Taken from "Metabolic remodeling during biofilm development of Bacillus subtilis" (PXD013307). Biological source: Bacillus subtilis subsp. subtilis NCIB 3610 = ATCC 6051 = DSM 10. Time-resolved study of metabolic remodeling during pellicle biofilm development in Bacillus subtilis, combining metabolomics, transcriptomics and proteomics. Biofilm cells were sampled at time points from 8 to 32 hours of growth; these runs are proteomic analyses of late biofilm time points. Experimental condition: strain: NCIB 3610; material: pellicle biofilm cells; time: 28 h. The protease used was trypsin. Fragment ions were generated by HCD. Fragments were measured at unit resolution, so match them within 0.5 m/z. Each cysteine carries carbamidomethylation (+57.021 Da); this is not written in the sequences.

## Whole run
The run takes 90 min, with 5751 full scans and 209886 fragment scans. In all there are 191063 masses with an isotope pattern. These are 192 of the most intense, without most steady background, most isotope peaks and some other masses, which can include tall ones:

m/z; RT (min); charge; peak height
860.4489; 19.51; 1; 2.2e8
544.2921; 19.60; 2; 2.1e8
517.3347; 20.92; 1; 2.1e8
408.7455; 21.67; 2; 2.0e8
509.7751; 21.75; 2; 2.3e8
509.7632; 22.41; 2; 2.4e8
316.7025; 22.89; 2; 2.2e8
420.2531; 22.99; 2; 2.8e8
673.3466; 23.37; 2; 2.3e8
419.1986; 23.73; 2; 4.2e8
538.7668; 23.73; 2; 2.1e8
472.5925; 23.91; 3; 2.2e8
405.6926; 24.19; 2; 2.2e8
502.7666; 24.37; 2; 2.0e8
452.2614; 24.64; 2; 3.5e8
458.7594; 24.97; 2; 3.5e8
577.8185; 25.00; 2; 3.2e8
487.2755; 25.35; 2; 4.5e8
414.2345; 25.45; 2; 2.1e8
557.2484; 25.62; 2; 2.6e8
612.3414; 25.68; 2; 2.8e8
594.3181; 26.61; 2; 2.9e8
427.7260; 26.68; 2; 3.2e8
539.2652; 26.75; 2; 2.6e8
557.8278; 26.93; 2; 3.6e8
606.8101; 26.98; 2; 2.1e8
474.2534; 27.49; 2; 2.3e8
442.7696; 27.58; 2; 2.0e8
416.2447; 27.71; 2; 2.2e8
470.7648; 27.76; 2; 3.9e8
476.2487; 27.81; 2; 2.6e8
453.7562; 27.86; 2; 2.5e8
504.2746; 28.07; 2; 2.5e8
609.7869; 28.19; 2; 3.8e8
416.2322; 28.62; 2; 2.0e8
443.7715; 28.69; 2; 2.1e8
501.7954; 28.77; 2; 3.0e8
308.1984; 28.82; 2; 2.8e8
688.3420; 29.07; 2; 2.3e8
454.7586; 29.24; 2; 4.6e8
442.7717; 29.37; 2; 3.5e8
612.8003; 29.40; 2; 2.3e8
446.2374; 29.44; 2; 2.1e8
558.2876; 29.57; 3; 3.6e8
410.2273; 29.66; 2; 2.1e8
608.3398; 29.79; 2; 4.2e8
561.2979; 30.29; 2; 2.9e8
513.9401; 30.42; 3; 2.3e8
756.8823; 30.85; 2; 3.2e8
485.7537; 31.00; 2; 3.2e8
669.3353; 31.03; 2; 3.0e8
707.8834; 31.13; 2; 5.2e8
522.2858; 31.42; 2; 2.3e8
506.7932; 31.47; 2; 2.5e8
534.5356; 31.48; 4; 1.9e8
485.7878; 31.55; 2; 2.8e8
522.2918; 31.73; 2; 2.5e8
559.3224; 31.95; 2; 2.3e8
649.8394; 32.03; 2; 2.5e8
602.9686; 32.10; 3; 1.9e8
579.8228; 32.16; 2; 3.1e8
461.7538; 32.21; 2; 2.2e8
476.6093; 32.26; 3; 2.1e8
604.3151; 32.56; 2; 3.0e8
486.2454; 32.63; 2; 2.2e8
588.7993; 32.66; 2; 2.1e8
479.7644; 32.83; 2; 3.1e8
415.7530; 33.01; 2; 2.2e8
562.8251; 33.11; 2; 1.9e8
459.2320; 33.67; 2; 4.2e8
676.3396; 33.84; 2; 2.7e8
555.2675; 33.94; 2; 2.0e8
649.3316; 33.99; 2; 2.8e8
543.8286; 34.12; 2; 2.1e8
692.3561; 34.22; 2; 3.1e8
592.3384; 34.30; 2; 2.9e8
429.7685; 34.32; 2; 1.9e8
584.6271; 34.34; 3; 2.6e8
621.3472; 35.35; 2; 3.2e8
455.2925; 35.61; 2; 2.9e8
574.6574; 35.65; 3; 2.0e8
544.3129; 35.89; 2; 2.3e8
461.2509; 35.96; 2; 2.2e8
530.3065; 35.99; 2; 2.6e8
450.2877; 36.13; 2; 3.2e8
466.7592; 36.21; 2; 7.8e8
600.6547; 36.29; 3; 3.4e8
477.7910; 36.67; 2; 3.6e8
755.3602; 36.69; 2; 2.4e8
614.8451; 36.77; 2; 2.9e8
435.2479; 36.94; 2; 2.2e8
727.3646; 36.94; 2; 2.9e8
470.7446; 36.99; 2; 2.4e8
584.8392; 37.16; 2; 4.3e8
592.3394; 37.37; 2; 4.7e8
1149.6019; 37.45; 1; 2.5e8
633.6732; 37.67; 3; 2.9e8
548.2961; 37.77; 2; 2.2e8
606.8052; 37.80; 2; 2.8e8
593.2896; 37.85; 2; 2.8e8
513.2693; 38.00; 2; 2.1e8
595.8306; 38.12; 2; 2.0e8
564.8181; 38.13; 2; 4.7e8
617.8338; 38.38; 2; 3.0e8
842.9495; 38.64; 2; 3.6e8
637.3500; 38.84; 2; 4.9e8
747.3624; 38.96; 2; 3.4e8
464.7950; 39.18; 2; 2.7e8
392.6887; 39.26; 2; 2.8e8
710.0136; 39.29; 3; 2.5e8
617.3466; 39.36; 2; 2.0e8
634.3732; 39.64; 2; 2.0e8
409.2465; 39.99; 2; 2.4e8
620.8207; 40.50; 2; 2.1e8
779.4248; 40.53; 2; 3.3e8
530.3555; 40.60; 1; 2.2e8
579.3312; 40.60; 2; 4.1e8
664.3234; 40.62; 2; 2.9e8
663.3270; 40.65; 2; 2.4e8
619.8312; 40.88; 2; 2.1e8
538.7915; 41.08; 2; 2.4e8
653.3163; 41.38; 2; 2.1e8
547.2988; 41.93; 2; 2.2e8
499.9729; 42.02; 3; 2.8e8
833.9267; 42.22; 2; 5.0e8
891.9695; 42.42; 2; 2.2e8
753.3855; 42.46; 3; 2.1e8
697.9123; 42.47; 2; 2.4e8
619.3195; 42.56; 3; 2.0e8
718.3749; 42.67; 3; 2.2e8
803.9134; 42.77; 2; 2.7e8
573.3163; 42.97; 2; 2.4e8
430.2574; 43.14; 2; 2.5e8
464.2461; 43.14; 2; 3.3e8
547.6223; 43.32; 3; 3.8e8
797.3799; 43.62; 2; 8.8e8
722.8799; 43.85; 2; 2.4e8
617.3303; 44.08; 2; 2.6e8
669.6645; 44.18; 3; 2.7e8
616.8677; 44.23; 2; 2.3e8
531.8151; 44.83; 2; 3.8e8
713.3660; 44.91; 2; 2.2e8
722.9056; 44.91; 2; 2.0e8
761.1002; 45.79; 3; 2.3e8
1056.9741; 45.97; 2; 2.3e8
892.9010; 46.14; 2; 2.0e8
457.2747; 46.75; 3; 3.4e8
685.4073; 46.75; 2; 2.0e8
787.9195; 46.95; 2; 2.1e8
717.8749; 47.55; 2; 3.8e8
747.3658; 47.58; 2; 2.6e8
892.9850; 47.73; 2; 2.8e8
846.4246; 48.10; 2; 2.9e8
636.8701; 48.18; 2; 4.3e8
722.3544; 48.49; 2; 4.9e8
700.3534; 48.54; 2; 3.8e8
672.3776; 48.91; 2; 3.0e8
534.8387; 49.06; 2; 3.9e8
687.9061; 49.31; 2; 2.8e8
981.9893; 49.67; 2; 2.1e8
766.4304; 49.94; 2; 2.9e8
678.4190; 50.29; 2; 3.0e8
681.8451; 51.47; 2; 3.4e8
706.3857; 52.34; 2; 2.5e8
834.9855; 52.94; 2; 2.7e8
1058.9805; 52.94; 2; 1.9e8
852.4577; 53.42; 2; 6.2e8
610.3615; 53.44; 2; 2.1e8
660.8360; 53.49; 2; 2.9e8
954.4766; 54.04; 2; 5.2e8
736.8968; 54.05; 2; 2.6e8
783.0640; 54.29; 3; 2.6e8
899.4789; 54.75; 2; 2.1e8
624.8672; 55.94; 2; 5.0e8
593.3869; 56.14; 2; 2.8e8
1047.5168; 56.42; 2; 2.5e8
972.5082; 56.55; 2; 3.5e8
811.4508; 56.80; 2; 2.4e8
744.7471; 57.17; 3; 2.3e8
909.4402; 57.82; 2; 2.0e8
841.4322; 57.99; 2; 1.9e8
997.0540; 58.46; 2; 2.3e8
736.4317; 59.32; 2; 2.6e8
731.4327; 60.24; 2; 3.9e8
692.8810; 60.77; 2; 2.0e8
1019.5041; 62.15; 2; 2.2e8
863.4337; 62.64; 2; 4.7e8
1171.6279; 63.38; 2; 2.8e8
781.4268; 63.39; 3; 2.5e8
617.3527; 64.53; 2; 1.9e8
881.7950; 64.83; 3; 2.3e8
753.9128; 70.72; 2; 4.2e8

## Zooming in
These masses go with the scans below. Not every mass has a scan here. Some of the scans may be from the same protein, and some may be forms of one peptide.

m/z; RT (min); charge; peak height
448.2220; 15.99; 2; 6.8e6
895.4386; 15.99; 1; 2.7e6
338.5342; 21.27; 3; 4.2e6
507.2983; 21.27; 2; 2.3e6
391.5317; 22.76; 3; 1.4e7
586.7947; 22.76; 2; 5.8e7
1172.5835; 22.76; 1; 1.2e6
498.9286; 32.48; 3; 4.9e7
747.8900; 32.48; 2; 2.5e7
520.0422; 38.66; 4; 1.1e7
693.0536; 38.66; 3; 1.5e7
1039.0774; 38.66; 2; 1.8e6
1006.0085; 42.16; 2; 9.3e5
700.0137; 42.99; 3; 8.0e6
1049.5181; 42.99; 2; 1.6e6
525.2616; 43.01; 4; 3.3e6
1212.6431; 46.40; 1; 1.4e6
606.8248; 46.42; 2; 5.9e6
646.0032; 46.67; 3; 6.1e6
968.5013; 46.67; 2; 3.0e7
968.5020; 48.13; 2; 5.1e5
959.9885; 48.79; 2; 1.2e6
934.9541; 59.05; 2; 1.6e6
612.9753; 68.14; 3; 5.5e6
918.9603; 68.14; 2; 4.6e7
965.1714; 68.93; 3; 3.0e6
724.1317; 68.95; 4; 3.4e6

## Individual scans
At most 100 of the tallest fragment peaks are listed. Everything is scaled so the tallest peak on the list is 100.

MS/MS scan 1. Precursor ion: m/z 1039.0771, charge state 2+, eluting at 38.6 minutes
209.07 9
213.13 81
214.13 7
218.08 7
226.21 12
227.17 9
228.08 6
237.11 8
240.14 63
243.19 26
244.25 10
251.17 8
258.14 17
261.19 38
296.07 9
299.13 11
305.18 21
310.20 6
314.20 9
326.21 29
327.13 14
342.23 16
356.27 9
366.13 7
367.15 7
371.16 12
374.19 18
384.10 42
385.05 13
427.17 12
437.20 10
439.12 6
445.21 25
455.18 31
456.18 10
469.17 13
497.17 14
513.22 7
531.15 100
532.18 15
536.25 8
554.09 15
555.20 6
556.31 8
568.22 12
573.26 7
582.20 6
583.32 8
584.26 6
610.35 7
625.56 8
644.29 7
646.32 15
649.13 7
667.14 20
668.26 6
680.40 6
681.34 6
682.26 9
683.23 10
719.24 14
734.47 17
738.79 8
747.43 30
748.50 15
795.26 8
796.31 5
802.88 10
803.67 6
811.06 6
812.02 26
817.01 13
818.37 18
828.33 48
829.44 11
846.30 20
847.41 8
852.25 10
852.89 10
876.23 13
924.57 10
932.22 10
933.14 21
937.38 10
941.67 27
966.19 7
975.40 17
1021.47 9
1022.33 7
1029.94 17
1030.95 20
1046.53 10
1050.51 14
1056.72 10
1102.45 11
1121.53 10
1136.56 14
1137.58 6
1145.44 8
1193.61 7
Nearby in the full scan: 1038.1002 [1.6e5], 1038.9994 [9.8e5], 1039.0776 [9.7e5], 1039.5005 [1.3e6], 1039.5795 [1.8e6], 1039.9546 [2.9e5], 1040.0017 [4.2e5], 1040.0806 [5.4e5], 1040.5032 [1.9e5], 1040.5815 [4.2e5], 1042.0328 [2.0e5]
Assignment: LVIEKPFGHDLPSAQALNK
Reliability: 99%
Protein: Glucose-6-phosphate 1-dehydrogenase (zwf, P54547)
What each peak is: y2 261.19, y3 374.19, y4 445.21, y5 573.26, y6 644.29, y8 828.33, y11 1193.61, y15²⁺ 812.02, y17²⁺ 933.14, b2 213.13, b3 326.21, b4 455.18, b5 583.32, b6 680.40, b9 1021.47, b10 1136.56, y5-NH3 556.31, b4-H2O 437.20, a4 or y4-H2O 427.17, prec-H2O²⁺ 1029.94, b4+i 456.18, y8+i 829.44, b9+i 1022.33, b10+i 1137.58

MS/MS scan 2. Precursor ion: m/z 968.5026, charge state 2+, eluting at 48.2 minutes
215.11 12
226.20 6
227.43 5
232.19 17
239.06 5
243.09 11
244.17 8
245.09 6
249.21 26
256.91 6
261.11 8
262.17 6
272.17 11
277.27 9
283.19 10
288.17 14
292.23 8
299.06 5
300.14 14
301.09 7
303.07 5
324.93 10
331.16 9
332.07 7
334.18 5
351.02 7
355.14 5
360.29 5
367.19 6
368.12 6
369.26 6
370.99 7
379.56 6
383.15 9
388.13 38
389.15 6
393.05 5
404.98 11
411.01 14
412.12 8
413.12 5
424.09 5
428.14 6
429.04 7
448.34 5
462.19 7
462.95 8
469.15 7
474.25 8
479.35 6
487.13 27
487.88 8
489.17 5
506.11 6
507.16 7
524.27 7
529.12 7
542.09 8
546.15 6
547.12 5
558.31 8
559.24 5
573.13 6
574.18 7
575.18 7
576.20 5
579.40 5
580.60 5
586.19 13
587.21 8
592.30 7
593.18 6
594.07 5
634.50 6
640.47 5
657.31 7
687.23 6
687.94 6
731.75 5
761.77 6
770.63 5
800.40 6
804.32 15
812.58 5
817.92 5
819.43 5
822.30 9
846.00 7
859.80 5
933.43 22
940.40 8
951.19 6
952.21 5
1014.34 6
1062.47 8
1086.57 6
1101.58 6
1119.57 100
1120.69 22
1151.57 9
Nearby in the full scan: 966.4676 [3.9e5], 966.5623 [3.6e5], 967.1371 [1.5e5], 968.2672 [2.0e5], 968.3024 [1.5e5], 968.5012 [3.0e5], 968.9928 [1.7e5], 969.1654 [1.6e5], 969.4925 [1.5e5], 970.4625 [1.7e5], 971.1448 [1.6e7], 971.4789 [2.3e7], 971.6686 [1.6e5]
Assignment: LYQNGQIGEEFAVVGVGR
Reliability: 99%
Protein: Glucose-6-phosphate 1-dehydrogenase (zwf, P54547)
What each peak is: y2 232.19, y3 331.16, y4 388.13, y5 487.13, y6 586.19, y7 657.31, y8 804.32, y9 933.43, y10 1062.47, y11 1119.57, b2 277.27, b3 404.98, y2-NH3 215.11, y11-H2O 1101.58, b5-H2O 558.31, b6-NH3 687.23, b7-NH3 800.40, a2 249.21, y4+i 389.15, y11+i 1120.69

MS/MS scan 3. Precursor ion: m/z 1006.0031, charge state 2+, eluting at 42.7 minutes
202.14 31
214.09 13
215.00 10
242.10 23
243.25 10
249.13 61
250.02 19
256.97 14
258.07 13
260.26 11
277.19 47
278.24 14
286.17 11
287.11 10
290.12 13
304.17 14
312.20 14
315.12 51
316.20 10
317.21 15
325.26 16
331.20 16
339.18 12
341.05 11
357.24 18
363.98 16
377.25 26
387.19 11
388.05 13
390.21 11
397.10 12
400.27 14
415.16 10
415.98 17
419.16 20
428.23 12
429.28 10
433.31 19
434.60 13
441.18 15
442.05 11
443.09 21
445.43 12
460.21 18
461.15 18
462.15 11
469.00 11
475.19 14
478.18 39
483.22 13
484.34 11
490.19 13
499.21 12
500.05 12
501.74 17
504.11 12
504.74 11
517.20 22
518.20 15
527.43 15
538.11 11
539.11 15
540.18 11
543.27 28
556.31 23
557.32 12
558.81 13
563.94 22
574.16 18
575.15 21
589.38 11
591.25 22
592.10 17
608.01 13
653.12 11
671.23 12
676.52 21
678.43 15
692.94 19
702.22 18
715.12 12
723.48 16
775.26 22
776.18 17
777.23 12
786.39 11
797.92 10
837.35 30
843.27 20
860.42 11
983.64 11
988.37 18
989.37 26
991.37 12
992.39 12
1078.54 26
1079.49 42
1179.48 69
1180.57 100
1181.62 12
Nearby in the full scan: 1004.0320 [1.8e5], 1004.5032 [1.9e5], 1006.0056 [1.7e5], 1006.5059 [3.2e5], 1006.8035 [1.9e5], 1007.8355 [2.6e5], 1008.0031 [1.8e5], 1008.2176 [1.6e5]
Assignment: YISNIQITSSESLGVEDR
Reliability: 99%
Protein: Glucose-6-phosphate 1-dehydrogenase (zwf, P54547)
What each peak is: y2 290.12, y3 419.16, y5 575.15, y7 775.26, y9 991.37, y10 1078.54, y11 1179.48, b2 277.19, b3 363.98, b4 478.18, b5 591.25, b4-H2O 460.21, b4-NH3 461.15, b5-NH3 574.16, b6-NH3 702.22, a2 249.13

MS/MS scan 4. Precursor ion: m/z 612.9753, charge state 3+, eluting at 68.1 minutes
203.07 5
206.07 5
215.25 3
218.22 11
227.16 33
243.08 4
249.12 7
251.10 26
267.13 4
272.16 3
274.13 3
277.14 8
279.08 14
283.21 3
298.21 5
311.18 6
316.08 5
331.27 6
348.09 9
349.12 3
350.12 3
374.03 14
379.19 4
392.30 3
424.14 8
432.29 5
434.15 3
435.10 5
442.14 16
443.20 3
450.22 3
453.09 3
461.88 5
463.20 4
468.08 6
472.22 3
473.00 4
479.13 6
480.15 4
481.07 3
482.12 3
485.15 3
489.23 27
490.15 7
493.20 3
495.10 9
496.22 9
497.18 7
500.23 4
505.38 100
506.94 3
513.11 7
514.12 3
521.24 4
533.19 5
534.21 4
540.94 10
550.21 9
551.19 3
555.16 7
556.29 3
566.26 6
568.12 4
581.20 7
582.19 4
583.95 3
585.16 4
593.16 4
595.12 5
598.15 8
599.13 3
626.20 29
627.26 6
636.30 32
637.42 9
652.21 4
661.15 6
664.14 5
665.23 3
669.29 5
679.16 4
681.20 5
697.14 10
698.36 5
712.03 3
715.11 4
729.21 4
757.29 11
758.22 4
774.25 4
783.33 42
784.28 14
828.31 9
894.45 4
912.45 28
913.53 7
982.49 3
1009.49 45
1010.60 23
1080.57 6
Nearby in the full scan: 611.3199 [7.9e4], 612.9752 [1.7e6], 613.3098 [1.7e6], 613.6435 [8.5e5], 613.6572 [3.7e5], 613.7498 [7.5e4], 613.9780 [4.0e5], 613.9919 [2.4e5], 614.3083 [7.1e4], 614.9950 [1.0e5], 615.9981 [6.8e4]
Assignment: MFYLAMAPEFFGTIAK
Reliability: 99%
Protein: Glucose-6-phosphate 1-dehydrogenase (zwf, P54547)
What each peak is: y2 218.22, y3 331.27, y4 432.29, y5 489.23, y6 636.30, y7 783.33, y8 912.45, y9 1009.49, y9²⁺ 505.38, y10 1080.57, y10²⁺ 540.94, b2 279.08, b3 442.14, b4 555.16, b5 626.20, b6 757.29, b7 828.31, b3-H2O 424.14, a2 251.10, b3+i 443.20, y5+i 490.15, b4+i 556.29, b5+i 627.26, y6+i 637.42, b6+i 758.22, y7+i 784.28, y8+i 913.53, y9+i 1010.60

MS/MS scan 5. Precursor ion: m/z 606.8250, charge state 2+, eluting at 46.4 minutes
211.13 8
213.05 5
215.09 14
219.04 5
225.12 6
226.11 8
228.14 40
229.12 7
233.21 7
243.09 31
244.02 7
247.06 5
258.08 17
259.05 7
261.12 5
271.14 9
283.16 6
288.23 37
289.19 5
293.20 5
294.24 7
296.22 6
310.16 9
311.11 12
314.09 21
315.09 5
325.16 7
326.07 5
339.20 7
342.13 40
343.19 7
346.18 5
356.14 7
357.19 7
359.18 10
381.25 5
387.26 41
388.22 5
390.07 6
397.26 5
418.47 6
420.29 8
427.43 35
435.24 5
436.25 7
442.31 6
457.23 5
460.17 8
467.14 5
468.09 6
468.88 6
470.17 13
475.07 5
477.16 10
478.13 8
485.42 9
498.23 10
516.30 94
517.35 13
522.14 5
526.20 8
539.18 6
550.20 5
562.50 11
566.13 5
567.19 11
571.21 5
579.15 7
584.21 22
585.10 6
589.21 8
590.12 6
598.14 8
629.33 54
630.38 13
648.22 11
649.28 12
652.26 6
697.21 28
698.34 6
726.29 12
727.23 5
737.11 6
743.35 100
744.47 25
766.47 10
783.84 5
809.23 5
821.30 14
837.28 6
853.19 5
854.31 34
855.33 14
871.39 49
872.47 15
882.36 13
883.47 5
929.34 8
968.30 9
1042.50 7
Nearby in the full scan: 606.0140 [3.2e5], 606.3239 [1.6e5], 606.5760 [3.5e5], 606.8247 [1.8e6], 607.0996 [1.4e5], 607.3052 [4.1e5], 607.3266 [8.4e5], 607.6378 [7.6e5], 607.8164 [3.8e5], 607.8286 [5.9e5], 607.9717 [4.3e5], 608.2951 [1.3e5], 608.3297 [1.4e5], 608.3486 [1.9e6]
Assignment: (-17.03)-QMVQNIEVIR
Reliability: 99%
Protein: Glucose-6-phosphate 1-dehydrogenase (zwf, P54547)
What each peak is: y2 288.23, y3 387.26, y4 516.30, y5 629.33, y6 743.35, y7 871.39, b2 243.09, b3 342.13, b4 470.17, b5 584.21, b6 697.21, y2-NH3 271.14, y4-H2O 498.23, b2-H2O 225.12, b2-NH3 226.11, b3-NH3 325.16, b5-H2O 566.13, b5-NH3 567.19, b7-NH3 809.23, a2 215.09, a3 314.09, y3+i 388.22, y4+i 517.35, b5+i 585.10, y5+i 630.38, b6+i 698.34, y6+i 744.47, y7+i 872.47

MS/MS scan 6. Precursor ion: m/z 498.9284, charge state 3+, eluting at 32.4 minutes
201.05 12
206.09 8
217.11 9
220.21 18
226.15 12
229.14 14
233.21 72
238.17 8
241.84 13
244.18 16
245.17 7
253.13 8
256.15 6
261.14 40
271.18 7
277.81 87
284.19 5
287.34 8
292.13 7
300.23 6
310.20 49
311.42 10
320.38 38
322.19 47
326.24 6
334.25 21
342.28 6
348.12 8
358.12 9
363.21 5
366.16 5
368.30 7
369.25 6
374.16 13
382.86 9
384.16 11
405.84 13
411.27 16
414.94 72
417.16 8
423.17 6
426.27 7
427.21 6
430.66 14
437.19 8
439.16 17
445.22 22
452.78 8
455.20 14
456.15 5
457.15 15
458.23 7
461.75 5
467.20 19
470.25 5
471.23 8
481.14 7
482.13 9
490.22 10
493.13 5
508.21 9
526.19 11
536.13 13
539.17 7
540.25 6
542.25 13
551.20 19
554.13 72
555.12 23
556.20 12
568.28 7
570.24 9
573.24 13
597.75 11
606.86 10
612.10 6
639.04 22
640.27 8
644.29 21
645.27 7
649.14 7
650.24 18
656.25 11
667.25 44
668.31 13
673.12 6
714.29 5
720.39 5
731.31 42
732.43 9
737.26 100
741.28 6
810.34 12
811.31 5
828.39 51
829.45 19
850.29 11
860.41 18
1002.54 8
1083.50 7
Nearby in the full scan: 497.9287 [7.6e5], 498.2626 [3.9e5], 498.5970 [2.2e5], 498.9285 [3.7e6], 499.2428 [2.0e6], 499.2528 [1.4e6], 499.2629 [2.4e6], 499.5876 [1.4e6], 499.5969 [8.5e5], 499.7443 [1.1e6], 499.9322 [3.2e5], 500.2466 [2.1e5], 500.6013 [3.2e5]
Compared with scan 1, the neutral mass is about 582.38 Da lighter. Shared peaks include scan 1's y2, y3, y4, y5, y6 and y8. Shifted by that mass: scan 1's b9 to 439.16 (b4 here), b10 to 554.13 (b5 here).
Assignment: PFGHDLPSAQALNK
Reliability: 99%
Protein: Glucose-6-phosphate 1-dehydrogenase (zwf, P54547)
What each peak is: y2 261.14, y3 374.16, y4 445.22, y5 573.24, y5²⁺ 287.34, y6 644.29, y7 731.31, y7²⁺ 366.16, y8 828.39, y8²⁺ 414.94, y9²⁺ 471.23, y11²⁺ 597.75, b4 439.16, b4²⁺ 220.21, b5 554.13, b5²⁺ 277.81, b6 667.25, b6²⁺ 334.25, b7²⁺ 382.86, b8²⁺ 426.27, b9²⁺ 461.75, y7-NH3 714.29, b5-H2O 536.13, b9-H2O²⁺ 452.78, a2 217.11, a5 or b10²⁺ 526.19, b5+i 555.12, y6+i 645.27, b6+i 668.31, y7+i 732.43, y8+i 829.45

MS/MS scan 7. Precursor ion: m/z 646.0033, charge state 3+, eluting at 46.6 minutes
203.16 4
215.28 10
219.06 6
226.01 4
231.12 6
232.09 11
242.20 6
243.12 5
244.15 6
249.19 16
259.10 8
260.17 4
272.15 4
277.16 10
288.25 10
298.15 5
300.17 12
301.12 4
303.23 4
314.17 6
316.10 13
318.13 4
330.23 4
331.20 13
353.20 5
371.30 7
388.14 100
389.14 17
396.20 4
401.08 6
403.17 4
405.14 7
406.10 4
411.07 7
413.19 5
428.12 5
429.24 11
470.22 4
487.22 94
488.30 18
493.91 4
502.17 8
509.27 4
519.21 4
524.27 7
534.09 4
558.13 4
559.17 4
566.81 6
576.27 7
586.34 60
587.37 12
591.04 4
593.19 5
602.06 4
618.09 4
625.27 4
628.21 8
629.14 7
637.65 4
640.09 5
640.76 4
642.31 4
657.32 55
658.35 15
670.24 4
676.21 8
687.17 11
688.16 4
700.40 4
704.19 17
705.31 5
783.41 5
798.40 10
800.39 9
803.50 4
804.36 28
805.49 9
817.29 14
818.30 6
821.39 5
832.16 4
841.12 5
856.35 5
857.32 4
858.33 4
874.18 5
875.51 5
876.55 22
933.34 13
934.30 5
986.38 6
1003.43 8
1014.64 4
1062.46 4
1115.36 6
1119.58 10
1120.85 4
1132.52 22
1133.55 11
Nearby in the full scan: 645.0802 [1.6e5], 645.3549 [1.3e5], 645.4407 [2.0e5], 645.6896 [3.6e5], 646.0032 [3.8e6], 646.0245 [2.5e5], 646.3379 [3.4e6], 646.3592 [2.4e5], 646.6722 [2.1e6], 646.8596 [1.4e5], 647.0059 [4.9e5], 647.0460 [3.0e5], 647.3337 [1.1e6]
The same neutral mass as scan 2, at another charge, but 2 min earlier. Shared peaks include that scan's y4, y5, y6, y7, y8, y9, y10 and y11.
Assignment: LYQNGQIGEEFAVVGVGR
Reliability: 99%
Protein: Glucose-6-phosphate 1-dehydrogenase (zwf, P54547)
What each peak is: y2 232.09, y3 331.20, y4 388.14, y5 487.22, y6 586.34, y7 657.32, y8 804.36, y9 933.34, y10 1062.46, y11 1119.58, b2 277.16, b3 405.14, b4 519.21, b5 576.27, b6 704.19, b7 817.29, b9 1003.43, b10 1132.52, b2-H2O 259.10, b6-NH3 687.17, b7-NH3 800.39, a2 249.19, y4+i 389.14, y5+i 488.30, y6+i 587.37, y7+i 658.35, b6-NH3+i 688.16, b6+i 705.31, y8+i 805.49, b7+i 818.30, y9+i 934.30, b10+i 1133.55

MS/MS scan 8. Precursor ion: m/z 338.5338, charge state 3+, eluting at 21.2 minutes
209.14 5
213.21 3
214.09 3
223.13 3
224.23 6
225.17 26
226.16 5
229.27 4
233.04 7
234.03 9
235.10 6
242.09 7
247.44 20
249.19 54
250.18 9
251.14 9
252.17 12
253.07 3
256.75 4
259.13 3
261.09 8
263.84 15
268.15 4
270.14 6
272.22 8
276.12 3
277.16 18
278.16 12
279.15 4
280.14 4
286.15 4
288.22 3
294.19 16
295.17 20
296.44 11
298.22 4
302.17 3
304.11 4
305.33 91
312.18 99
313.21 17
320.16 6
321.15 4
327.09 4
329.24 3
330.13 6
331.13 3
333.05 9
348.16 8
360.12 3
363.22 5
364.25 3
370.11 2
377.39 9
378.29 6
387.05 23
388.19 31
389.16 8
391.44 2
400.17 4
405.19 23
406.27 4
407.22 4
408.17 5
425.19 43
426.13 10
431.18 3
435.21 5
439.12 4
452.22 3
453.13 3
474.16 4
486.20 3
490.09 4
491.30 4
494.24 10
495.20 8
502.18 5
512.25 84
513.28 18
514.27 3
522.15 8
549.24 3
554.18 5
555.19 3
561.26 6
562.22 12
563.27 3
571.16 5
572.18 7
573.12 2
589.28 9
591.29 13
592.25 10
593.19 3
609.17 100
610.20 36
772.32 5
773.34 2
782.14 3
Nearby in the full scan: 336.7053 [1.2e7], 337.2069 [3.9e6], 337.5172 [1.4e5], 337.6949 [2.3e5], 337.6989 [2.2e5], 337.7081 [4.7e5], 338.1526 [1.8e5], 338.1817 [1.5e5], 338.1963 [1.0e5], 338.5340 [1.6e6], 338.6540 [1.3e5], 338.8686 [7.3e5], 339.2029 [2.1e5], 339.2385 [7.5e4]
Assignment: KLYPSIHR
Reliability: 98%
Protein: Glucose-6-phosphate 1-dehydrogenase (zwf, P54547)
What each peak is: y2 312.18, y3 425.19, y4 512.25, y5 609.17, y5²⁺ 305.33, y6 772.32, b2 242.09, b3 405.19, b4 502.18, b5 589.28, y4-H2O 494.24, y5-H2O 591.29, b3-NH3 388.19, b5²⁺ or y2-NH3 295.17, b3-NH3+i 389.16, b3+i 406.27, y3+i 426.13, y4+i 513.28, y5+i 610.20, y6+i 773.34

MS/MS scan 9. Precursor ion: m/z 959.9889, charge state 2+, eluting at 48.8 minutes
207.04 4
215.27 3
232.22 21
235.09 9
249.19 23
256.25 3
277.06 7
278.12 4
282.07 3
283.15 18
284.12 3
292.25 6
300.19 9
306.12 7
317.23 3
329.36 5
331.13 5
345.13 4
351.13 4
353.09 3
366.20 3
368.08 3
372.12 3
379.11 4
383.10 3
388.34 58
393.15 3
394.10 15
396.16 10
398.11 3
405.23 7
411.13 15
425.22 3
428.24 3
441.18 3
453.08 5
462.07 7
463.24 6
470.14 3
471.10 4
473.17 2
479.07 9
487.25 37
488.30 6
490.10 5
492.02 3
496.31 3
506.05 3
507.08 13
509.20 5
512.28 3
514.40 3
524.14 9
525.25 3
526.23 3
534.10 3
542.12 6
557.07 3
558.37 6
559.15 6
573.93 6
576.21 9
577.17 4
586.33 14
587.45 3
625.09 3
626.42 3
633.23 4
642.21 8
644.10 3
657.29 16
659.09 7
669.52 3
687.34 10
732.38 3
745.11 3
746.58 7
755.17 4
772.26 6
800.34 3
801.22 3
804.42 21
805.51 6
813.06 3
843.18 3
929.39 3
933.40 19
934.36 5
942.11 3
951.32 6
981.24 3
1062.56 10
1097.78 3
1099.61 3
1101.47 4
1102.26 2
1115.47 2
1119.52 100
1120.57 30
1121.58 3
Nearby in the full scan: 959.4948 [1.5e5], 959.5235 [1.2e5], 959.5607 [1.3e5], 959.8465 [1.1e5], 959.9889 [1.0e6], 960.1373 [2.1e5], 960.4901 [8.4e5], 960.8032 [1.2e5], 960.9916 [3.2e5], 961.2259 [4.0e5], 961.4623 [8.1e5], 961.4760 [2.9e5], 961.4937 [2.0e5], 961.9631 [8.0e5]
Assignment: no confident match

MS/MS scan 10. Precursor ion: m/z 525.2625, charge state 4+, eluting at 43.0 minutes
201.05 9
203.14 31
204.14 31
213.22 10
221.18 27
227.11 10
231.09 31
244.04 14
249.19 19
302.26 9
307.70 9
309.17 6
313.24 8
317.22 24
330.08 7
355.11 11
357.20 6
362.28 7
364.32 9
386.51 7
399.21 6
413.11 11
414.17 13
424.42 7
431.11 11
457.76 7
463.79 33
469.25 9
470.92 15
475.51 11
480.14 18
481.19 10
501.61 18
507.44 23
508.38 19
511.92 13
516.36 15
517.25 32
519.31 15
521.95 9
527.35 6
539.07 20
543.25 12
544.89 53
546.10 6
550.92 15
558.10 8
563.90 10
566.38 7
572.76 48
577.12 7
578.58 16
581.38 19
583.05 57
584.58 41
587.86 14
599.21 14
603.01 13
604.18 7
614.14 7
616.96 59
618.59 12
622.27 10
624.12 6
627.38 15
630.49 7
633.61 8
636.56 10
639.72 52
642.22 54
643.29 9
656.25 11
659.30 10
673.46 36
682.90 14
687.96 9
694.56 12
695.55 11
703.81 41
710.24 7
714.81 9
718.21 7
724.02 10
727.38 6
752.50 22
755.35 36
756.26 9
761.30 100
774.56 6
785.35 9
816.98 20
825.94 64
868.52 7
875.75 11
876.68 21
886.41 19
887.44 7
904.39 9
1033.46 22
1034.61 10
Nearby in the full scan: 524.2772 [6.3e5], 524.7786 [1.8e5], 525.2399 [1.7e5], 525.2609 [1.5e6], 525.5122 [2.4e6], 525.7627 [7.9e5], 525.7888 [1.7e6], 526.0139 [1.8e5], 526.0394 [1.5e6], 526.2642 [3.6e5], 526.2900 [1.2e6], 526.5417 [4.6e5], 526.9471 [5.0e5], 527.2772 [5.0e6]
Assignment: EAFTEDQIYRIDHYLGK
Reliability: 99%
Protein: Glucose-6-phosphate 1-dehydrogenase (zwf, P54547)
What each peak is: y2 204.14, y3 317.22, y4 480.14, y5²⁺ 309.17, y9²⁺ 583.05, y10²⁺ 639.72, y11²⁺ 703.81, y12²⁺ 761.30, y14³⁺ 584.58, b2 201.05, b10²⁺ 627.38, y10-H2O²⁺ 630.49, b3-H2O 330.08, b4-H2O 431.11

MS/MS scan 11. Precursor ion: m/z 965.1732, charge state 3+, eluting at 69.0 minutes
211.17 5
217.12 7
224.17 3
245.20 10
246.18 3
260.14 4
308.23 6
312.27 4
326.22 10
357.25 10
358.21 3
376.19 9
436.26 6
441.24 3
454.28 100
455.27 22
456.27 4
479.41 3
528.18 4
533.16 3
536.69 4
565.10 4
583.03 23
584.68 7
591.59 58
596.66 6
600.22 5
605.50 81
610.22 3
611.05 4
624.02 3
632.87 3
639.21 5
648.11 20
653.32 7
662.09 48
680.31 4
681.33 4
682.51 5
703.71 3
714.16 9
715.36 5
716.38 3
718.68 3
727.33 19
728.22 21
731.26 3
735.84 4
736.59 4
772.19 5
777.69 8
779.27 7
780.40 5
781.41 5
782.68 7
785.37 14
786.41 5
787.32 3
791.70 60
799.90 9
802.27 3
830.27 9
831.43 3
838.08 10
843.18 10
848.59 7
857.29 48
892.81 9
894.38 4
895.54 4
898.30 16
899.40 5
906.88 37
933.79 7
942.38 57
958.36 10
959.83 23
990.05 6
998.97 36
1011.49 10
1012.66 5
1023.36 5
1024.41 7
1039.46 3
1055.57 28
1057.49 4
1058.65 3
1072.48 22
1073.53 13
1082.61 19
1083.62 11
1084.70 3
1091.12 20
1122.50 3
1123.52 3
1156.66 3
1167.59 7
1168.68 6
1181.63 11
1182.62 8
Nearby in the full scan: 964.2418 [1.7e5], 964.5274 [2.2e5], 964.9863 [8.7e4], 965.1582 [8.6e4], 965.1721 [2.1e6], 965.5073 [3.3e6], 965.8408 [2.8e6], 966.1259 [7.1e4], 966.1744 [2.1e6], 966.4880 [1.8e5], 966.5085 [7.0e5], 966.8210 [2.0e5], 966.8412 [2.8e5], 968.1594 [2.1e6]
Assignment: SGALRDMVQNHIMQMVALLAMEPPIK
Reliability: 99%
Protein: Glucose-6-phosphate 1-dehydrogenase (zwf, P54547)
What each peak is: y2 260.14, y3 357.25, y4 454.28, y7 785.37, y9 1011.49, y10 1082.61, y11 1181.63, y11²⁺ 591.59, y15²⁺ 843.18, b6 600.22, b7 731.26, b8 830.27, b9 958.36, b10 1072.48, b11²⁺ 605.50, b12²⁺ 662.09, b13²⁺ 727.33, b14²⁺ 791.70, b15²⁺ 857.29, b16²⁺ 906.88, b17²⁺ 942.38, b18²⁺ 998.97, y4-H2O 436.26, y3+i 358.21, y4+i 455.27, b8+i 831.43, y9+i 1012.66, b10+i 1073.53, y10+i 1083.62, y11+i 1182.62

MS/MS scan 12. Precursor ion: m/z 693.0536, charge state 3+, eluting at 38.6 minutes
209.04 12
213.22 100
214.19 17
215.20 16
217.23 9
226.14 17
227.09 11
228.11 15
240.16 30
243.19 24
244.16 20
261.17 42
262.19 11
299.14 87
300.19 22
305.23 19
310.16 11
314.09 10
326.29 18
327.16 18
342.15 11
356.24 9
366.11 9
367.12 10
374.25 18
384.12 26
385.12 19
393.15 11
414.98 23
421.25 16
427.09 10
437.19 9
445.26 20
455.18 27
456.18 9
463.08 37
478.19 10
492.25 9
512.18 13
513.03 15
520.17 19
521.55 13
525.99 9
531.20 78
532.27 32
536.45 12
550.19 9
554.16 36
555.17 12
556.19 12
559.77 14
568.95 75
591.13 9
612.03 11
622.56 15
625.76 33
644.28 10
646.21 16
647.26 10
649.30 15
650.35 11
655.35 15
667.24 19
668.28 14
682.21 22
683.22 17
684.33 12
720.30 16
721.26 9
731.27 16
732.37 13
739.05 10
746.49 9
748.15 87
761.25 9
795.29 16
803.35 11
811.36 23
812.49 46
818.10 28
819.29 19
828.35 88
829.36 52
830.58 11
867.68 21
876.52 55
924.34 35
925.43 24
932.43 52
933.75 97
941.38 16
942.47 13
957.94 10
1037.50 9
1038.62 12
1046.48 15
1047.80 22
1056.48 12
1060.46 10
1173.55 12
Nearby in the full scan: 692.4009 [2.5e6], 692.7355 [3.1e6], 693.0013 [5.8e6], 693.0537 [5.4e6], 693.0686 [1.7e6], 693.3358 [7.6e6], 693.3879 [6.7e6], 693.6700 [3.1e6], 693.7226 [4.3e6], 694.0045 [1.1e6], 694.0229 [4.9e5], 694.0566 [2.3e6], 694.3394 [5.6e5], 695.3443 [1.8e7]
The same neutral mass as scan 1, at another charge and at about the same time. The peaks in common include that scan's b2, b3, b4, y2, y3, y4, y6 and y8.
Assignment: LVIEKPFGHDLPSAQALNK
Reliability: 99%
Protein: Glucose-6-phosphate 1-dehydrogenase (zwf, P54547)
What each peak is: y2 261.17, y3 374.25, y4 445.26, y6 644.28, y7 731.27, y8 828.35, y9 941.38, y10 1056.48, y14²⁺ 748.15, y16²⁺ 876.52, b2 213.22, b3 326.29, b4 455.18, b10²⁺ 568.95, y3-H2O 356.24, y12²⁺ or b11²⁺ 625.76, b4+i 456.18, y8+i 829.36

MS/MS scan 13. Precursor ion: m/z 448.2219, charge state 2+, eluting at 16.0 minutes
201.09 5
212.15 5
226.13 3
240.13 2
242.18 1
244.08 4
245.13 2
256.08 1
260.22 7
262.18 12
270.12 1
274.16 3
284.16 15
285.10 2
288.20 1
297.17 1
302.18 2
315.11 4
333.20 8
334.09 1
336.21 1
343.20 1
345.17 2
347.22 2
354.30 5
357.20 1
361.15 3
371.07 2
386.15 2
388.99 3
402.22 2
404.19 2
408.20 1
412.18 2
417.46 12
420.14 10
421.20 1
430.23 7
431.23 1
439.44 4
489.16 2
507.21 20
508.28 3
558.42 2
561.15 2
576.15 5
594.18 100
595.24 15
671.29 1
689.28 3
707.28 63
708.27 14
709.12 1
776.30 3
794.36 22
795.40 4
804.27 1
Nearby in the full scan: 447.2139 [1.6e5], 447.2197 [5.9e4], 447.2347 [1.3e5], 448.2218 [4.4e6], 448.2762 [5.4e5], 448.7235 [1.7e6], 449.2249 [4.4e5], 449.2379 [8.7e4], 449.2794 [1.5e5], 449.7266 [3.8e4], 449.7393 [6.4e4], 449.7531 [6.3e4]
Assignment: TSISSSADK
Reliability: 99%
Protein: Glucose-6-phosphate 1-dehydrogenase (zwf, P54547)
What each peak is: y2 262.18, y3 333.20, y4 420.14, y5 507.21, y6 594.18, y7 707.28, y7²⁺ 354.30, y8 794.36, b3 302.18, y2-H2O 244.08, y3-H2O 315.11, y6-H2O 576.15, y7-H2O 689.28, y8-H2O 776.30, b3-H2O 284.16, a3 274.16, a4 361.15, y4+i 421.20, y5+i 508.28, y6+i 595.24, y7+i 708.27, y8+i 795.40

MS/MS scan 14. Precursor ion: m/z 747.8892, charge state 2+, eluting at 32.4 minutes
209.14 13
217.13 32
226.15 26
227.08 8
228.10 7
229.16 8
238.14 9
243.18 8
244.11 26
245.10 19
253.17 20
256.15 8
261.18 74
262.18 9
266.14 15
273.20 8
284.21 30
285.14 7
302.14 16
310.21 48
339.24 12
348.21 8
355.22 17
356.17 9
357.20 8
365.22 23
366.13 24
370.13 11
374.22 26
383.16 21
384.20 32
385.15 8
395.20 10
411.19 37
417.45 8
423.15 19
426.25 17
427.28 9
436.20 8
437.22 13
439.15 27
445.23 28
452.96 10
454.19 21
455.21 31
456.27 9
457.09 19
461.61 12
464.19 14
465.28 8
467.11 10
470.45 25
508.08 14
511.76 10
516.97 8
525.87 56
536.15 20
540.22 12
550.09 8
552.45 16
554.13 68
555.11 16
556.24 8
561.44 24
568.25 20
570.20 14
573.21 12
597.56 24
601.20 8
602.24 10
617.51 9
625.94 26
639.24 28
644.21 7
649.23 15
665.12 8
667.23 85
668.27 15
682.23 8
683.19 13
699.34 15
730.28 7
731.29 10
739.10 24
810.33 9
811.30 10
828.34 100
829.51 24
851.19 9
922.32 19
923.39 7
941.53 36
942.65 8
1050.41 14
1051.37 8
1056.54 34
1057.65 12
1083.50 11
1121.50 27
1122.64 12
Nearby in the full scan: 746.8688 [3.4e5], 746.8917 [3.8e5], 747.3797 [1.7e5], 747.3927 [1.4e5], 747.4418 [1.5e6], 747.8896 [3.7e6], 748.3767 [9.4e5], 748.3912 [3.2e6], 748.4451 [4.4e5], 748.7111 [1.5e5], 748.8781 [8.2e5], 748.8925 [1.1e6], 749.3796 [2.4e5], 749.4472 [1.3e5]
The same neutral mass as scan 6, in a different charge state and at about the same time. Recurring here: that scan's y2, y3, y4, y5, y6, y7, y7²⁺ and y8.
Assignment: PFGHDLPSAQALNK
Reliability: 99%
Protein: Glucose-6-phosphate 1-dehydrogenase (zwf, P54547)
What each peak is: y2 261.18, y3 374.22, y4 445.23, y5 573.21, y6 644.21, y7 731.29, y7²⁺ 366.13, y8 828.34, y9 941.53, y10 1056.54, y12²⁺ 625.94, y13²⁺ 699.34, b2 245.10, b3 302.14, b4 439.15, b5 554.13, b6 667.23, b9 922.32, b10 1050.41, b10²⁺ 525.87, b11 1121.50, y2-NH3 244.11, b5-H2O 536.15, b6-H2O 649.23, a2 217.13, a4 411.19, a6 639.24, prec-H2O²⁺ 739.10, b5+i 555.11, b6+i 668.27, y8+i 829.51, b9+i 923.39, y9+i 942.65, b10+i 1051.37, y10+i 1057.65, b11+i 1122.64

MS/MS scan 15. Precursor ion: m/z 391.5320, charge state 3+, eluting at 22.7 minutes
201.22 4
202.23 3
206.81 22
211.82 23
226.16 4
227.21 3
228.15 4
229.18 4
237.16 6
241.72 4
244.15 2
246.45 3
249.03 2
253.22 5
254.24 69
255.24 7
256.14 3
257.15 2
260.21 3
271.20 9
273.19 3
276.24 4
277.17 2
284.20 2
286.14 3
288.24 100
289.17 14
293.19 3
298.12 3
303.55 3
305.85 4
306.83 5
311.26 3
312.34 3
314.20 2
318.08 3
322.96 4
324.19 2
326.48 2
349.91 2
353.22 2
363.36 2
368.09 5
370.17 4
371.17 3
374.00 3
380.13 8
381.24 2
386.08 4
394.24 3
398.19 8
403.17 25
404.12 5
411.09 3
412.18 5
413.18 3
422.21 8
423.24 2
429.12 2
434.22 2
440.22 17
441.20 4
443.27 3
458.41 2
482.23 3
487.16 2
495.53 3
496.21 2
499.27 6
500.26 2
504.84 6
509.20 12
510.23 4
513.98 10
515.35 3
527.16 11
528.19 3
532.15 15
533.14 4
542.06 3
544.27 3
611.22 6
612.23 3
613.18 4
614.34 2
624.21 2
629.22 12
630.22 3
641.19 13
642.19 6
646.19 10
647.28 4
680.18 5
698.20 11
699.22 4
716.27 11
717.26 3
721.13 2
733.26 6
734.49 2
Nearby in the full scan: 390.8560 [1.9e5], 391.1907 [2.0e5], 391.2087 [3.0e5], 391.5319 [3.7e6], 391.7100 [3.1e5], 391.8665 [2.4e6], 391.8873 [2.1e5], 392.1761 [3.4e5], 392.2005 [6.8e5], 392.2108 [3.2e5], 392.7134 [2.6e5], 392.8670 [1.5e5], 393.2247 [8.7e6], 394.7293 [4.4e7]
Assignment: RPWSNEDLR
Reliability: 99%
Protein: Glucose-6-phosphate 1-dehydrogenase (zwf, P54547)
What each peak is: y2 288.24, y3 403.17, y4 532.15, y5 646.19, y6 733.26, b2 254.24, b3 440.22, b4 527.16, b5 641.19, y5-NH3 629.22, y6-NH3 716.27, b4-H2O or y8²⁺ 509.20, y3+i 404.12, b3+i 441.20, b4+i 528.19, y4+i 533.14, y5-NH3+i 630.22, b5+i 642.19, y5+i 647.28, y6-NH3+i 717.26

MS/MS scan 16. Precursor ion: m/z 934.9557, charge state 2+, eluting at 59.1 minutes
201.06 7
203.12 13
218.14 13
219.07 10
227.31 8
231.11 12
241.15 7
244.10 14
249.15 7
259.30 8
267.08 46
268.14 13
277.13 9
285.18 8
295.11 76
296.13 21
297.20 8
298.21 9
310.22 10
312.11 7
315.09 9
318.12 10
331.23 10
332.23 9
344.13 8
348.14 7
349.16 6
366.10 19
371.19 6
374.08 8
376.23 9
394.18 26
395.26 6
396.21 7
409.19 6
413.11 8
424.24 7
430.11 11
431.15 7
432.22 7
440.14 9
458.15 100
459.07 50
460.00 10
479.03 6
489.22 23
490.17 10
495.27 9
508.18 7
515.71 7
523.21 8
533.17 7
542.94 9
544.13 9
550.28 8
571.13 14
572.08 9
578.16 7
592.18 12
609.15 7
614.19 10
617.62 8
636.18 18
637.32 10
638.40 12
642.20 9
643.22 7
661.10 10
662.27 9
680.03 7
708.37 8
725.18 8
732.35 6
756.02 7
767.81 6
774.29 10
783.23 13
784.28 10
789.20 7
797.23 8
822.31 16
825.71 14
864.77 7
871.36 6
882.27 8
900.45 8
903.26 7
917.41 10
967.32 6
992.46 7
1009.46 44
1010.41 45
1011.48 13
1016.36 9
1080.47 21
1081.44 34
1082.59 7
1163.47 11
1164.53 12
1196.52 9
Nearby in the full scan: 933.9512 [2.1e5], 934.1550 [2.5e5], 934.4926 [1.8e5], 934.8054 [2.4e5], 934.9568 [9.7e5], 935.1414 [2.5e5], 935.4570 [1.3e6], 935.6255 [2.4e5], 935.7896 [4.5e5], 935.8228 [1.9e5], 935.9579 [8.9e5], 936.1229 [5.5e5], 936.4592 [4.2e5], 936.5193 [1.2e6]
Compared with scan 4, this peptide measures about 31.99 Da heavier. Shared peaks include that scan's y2, y3, y4, y5, y6, y7, y9 and y10. Shifted by that mass: scan 4's b6 to 789.20.
Assignment: M(+15.99)FYLAM(+15.99)APEFFGTIAK
Reliability: 99%
Protein: Glucose-6-phosphate 1-dehydrogenase (zwf, P54547)
What each peak is: y2 218.14, y3 331.23, y4 432.22, y5 489.22, y6 636.18, y7 783.23, y9 1009.46, y10 1080.47, b2 295.11, b3 458.15, b4 571.13, b5 642.20, b6 789.20, y2-NH3 201.06, y9-NH3 992.46, b2-H2O 277.13, b3-H2O 440.14, a2 267.08, a3 430.11, a5 or y11²⁺ 614.19, y5+i 490.17

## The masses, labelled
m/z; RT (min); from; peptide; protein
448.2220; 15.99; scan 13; TSISSSADK; zwf
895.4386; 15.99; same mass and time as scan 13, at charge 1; TSISSSADK; zwf
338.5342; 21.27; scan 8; KLYPSIHR; zwf
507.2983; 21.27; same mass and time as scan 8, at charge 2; KLYPSIHR; zwf
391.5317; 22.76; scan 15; RPWSNEDLR; zwf
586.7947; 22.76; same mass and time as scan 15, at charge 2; RPWSNEDLR; zwf
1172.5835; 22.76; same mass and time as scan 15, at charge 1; RPWSNEDLR; zwf
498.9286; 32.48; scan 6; PFGHDLPSAQALNK; zwf
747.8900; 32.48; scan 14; PFGHDLPSAQALNK; zwf
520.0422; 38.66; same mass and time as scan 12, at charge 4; LVIEKPFGHDLPSAQALNK; zwf
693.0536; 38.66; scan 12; LVIEKPFGHDLPSAQALNK; zwf
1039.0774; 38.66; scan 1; LVIEKPFGHDLPSAQALNK; zwf
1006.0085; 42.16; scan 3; YISNIQITSSESLGVEDR; zwf
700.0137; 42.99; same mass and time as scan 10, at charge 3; EAFTEDQIYRIDHYLGK; zwf
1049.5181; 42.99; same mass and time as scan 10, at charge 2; EAFTEDQIYRIDHYLGK; zwf
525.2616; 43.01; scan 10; EAFTEDQIYRIDHYLGK; zwf
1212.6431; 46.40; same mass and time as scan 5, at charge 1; (-17.03)-QMVQNIEVIR; zwf
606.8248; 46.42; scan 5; (-17.03)-QMVQNIEVIR; zwf
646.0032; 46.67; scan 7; LYQNGQIGEEFAVVGVGR; zwf
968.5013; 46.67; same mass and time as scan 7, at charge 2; LYQNGQIGEEFAVVGVGR; zwf
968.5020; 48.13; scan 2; LYQNGQIGEEFAVVGVGR; zwf
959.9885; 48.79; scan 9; unlabelled; -
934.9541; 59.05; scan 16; M(+15.99)FYLAM(+15.99)APEFFGTIAK; zwf
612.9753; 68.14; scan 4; MFYLAMAPEFFGTIAK; zwf
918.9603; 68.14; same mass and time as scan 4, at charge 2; MFYLAMAPEFFGTIAK; zwf
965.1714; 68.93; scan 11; SGALRDMVQNHIMQMVALLAMEPPIK; zwf
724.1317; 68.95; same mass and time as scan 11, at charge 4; SGALRDMVQNHIMQMVALLAMEPPIK; zwf

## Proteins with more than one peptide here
- Scans 1, 2, 3, 4, 5, 6, 7, 8, 10, 11, 12, 13, 14, 15 and 16: 11 peptides of Glucose-6-phosphate 1-dehydrogenase (zwf, P54547). These scans cover residues 24-58, 63-71, 114-129, 145-163, 167-193, 207-224 and 231-256 of its 489 residues.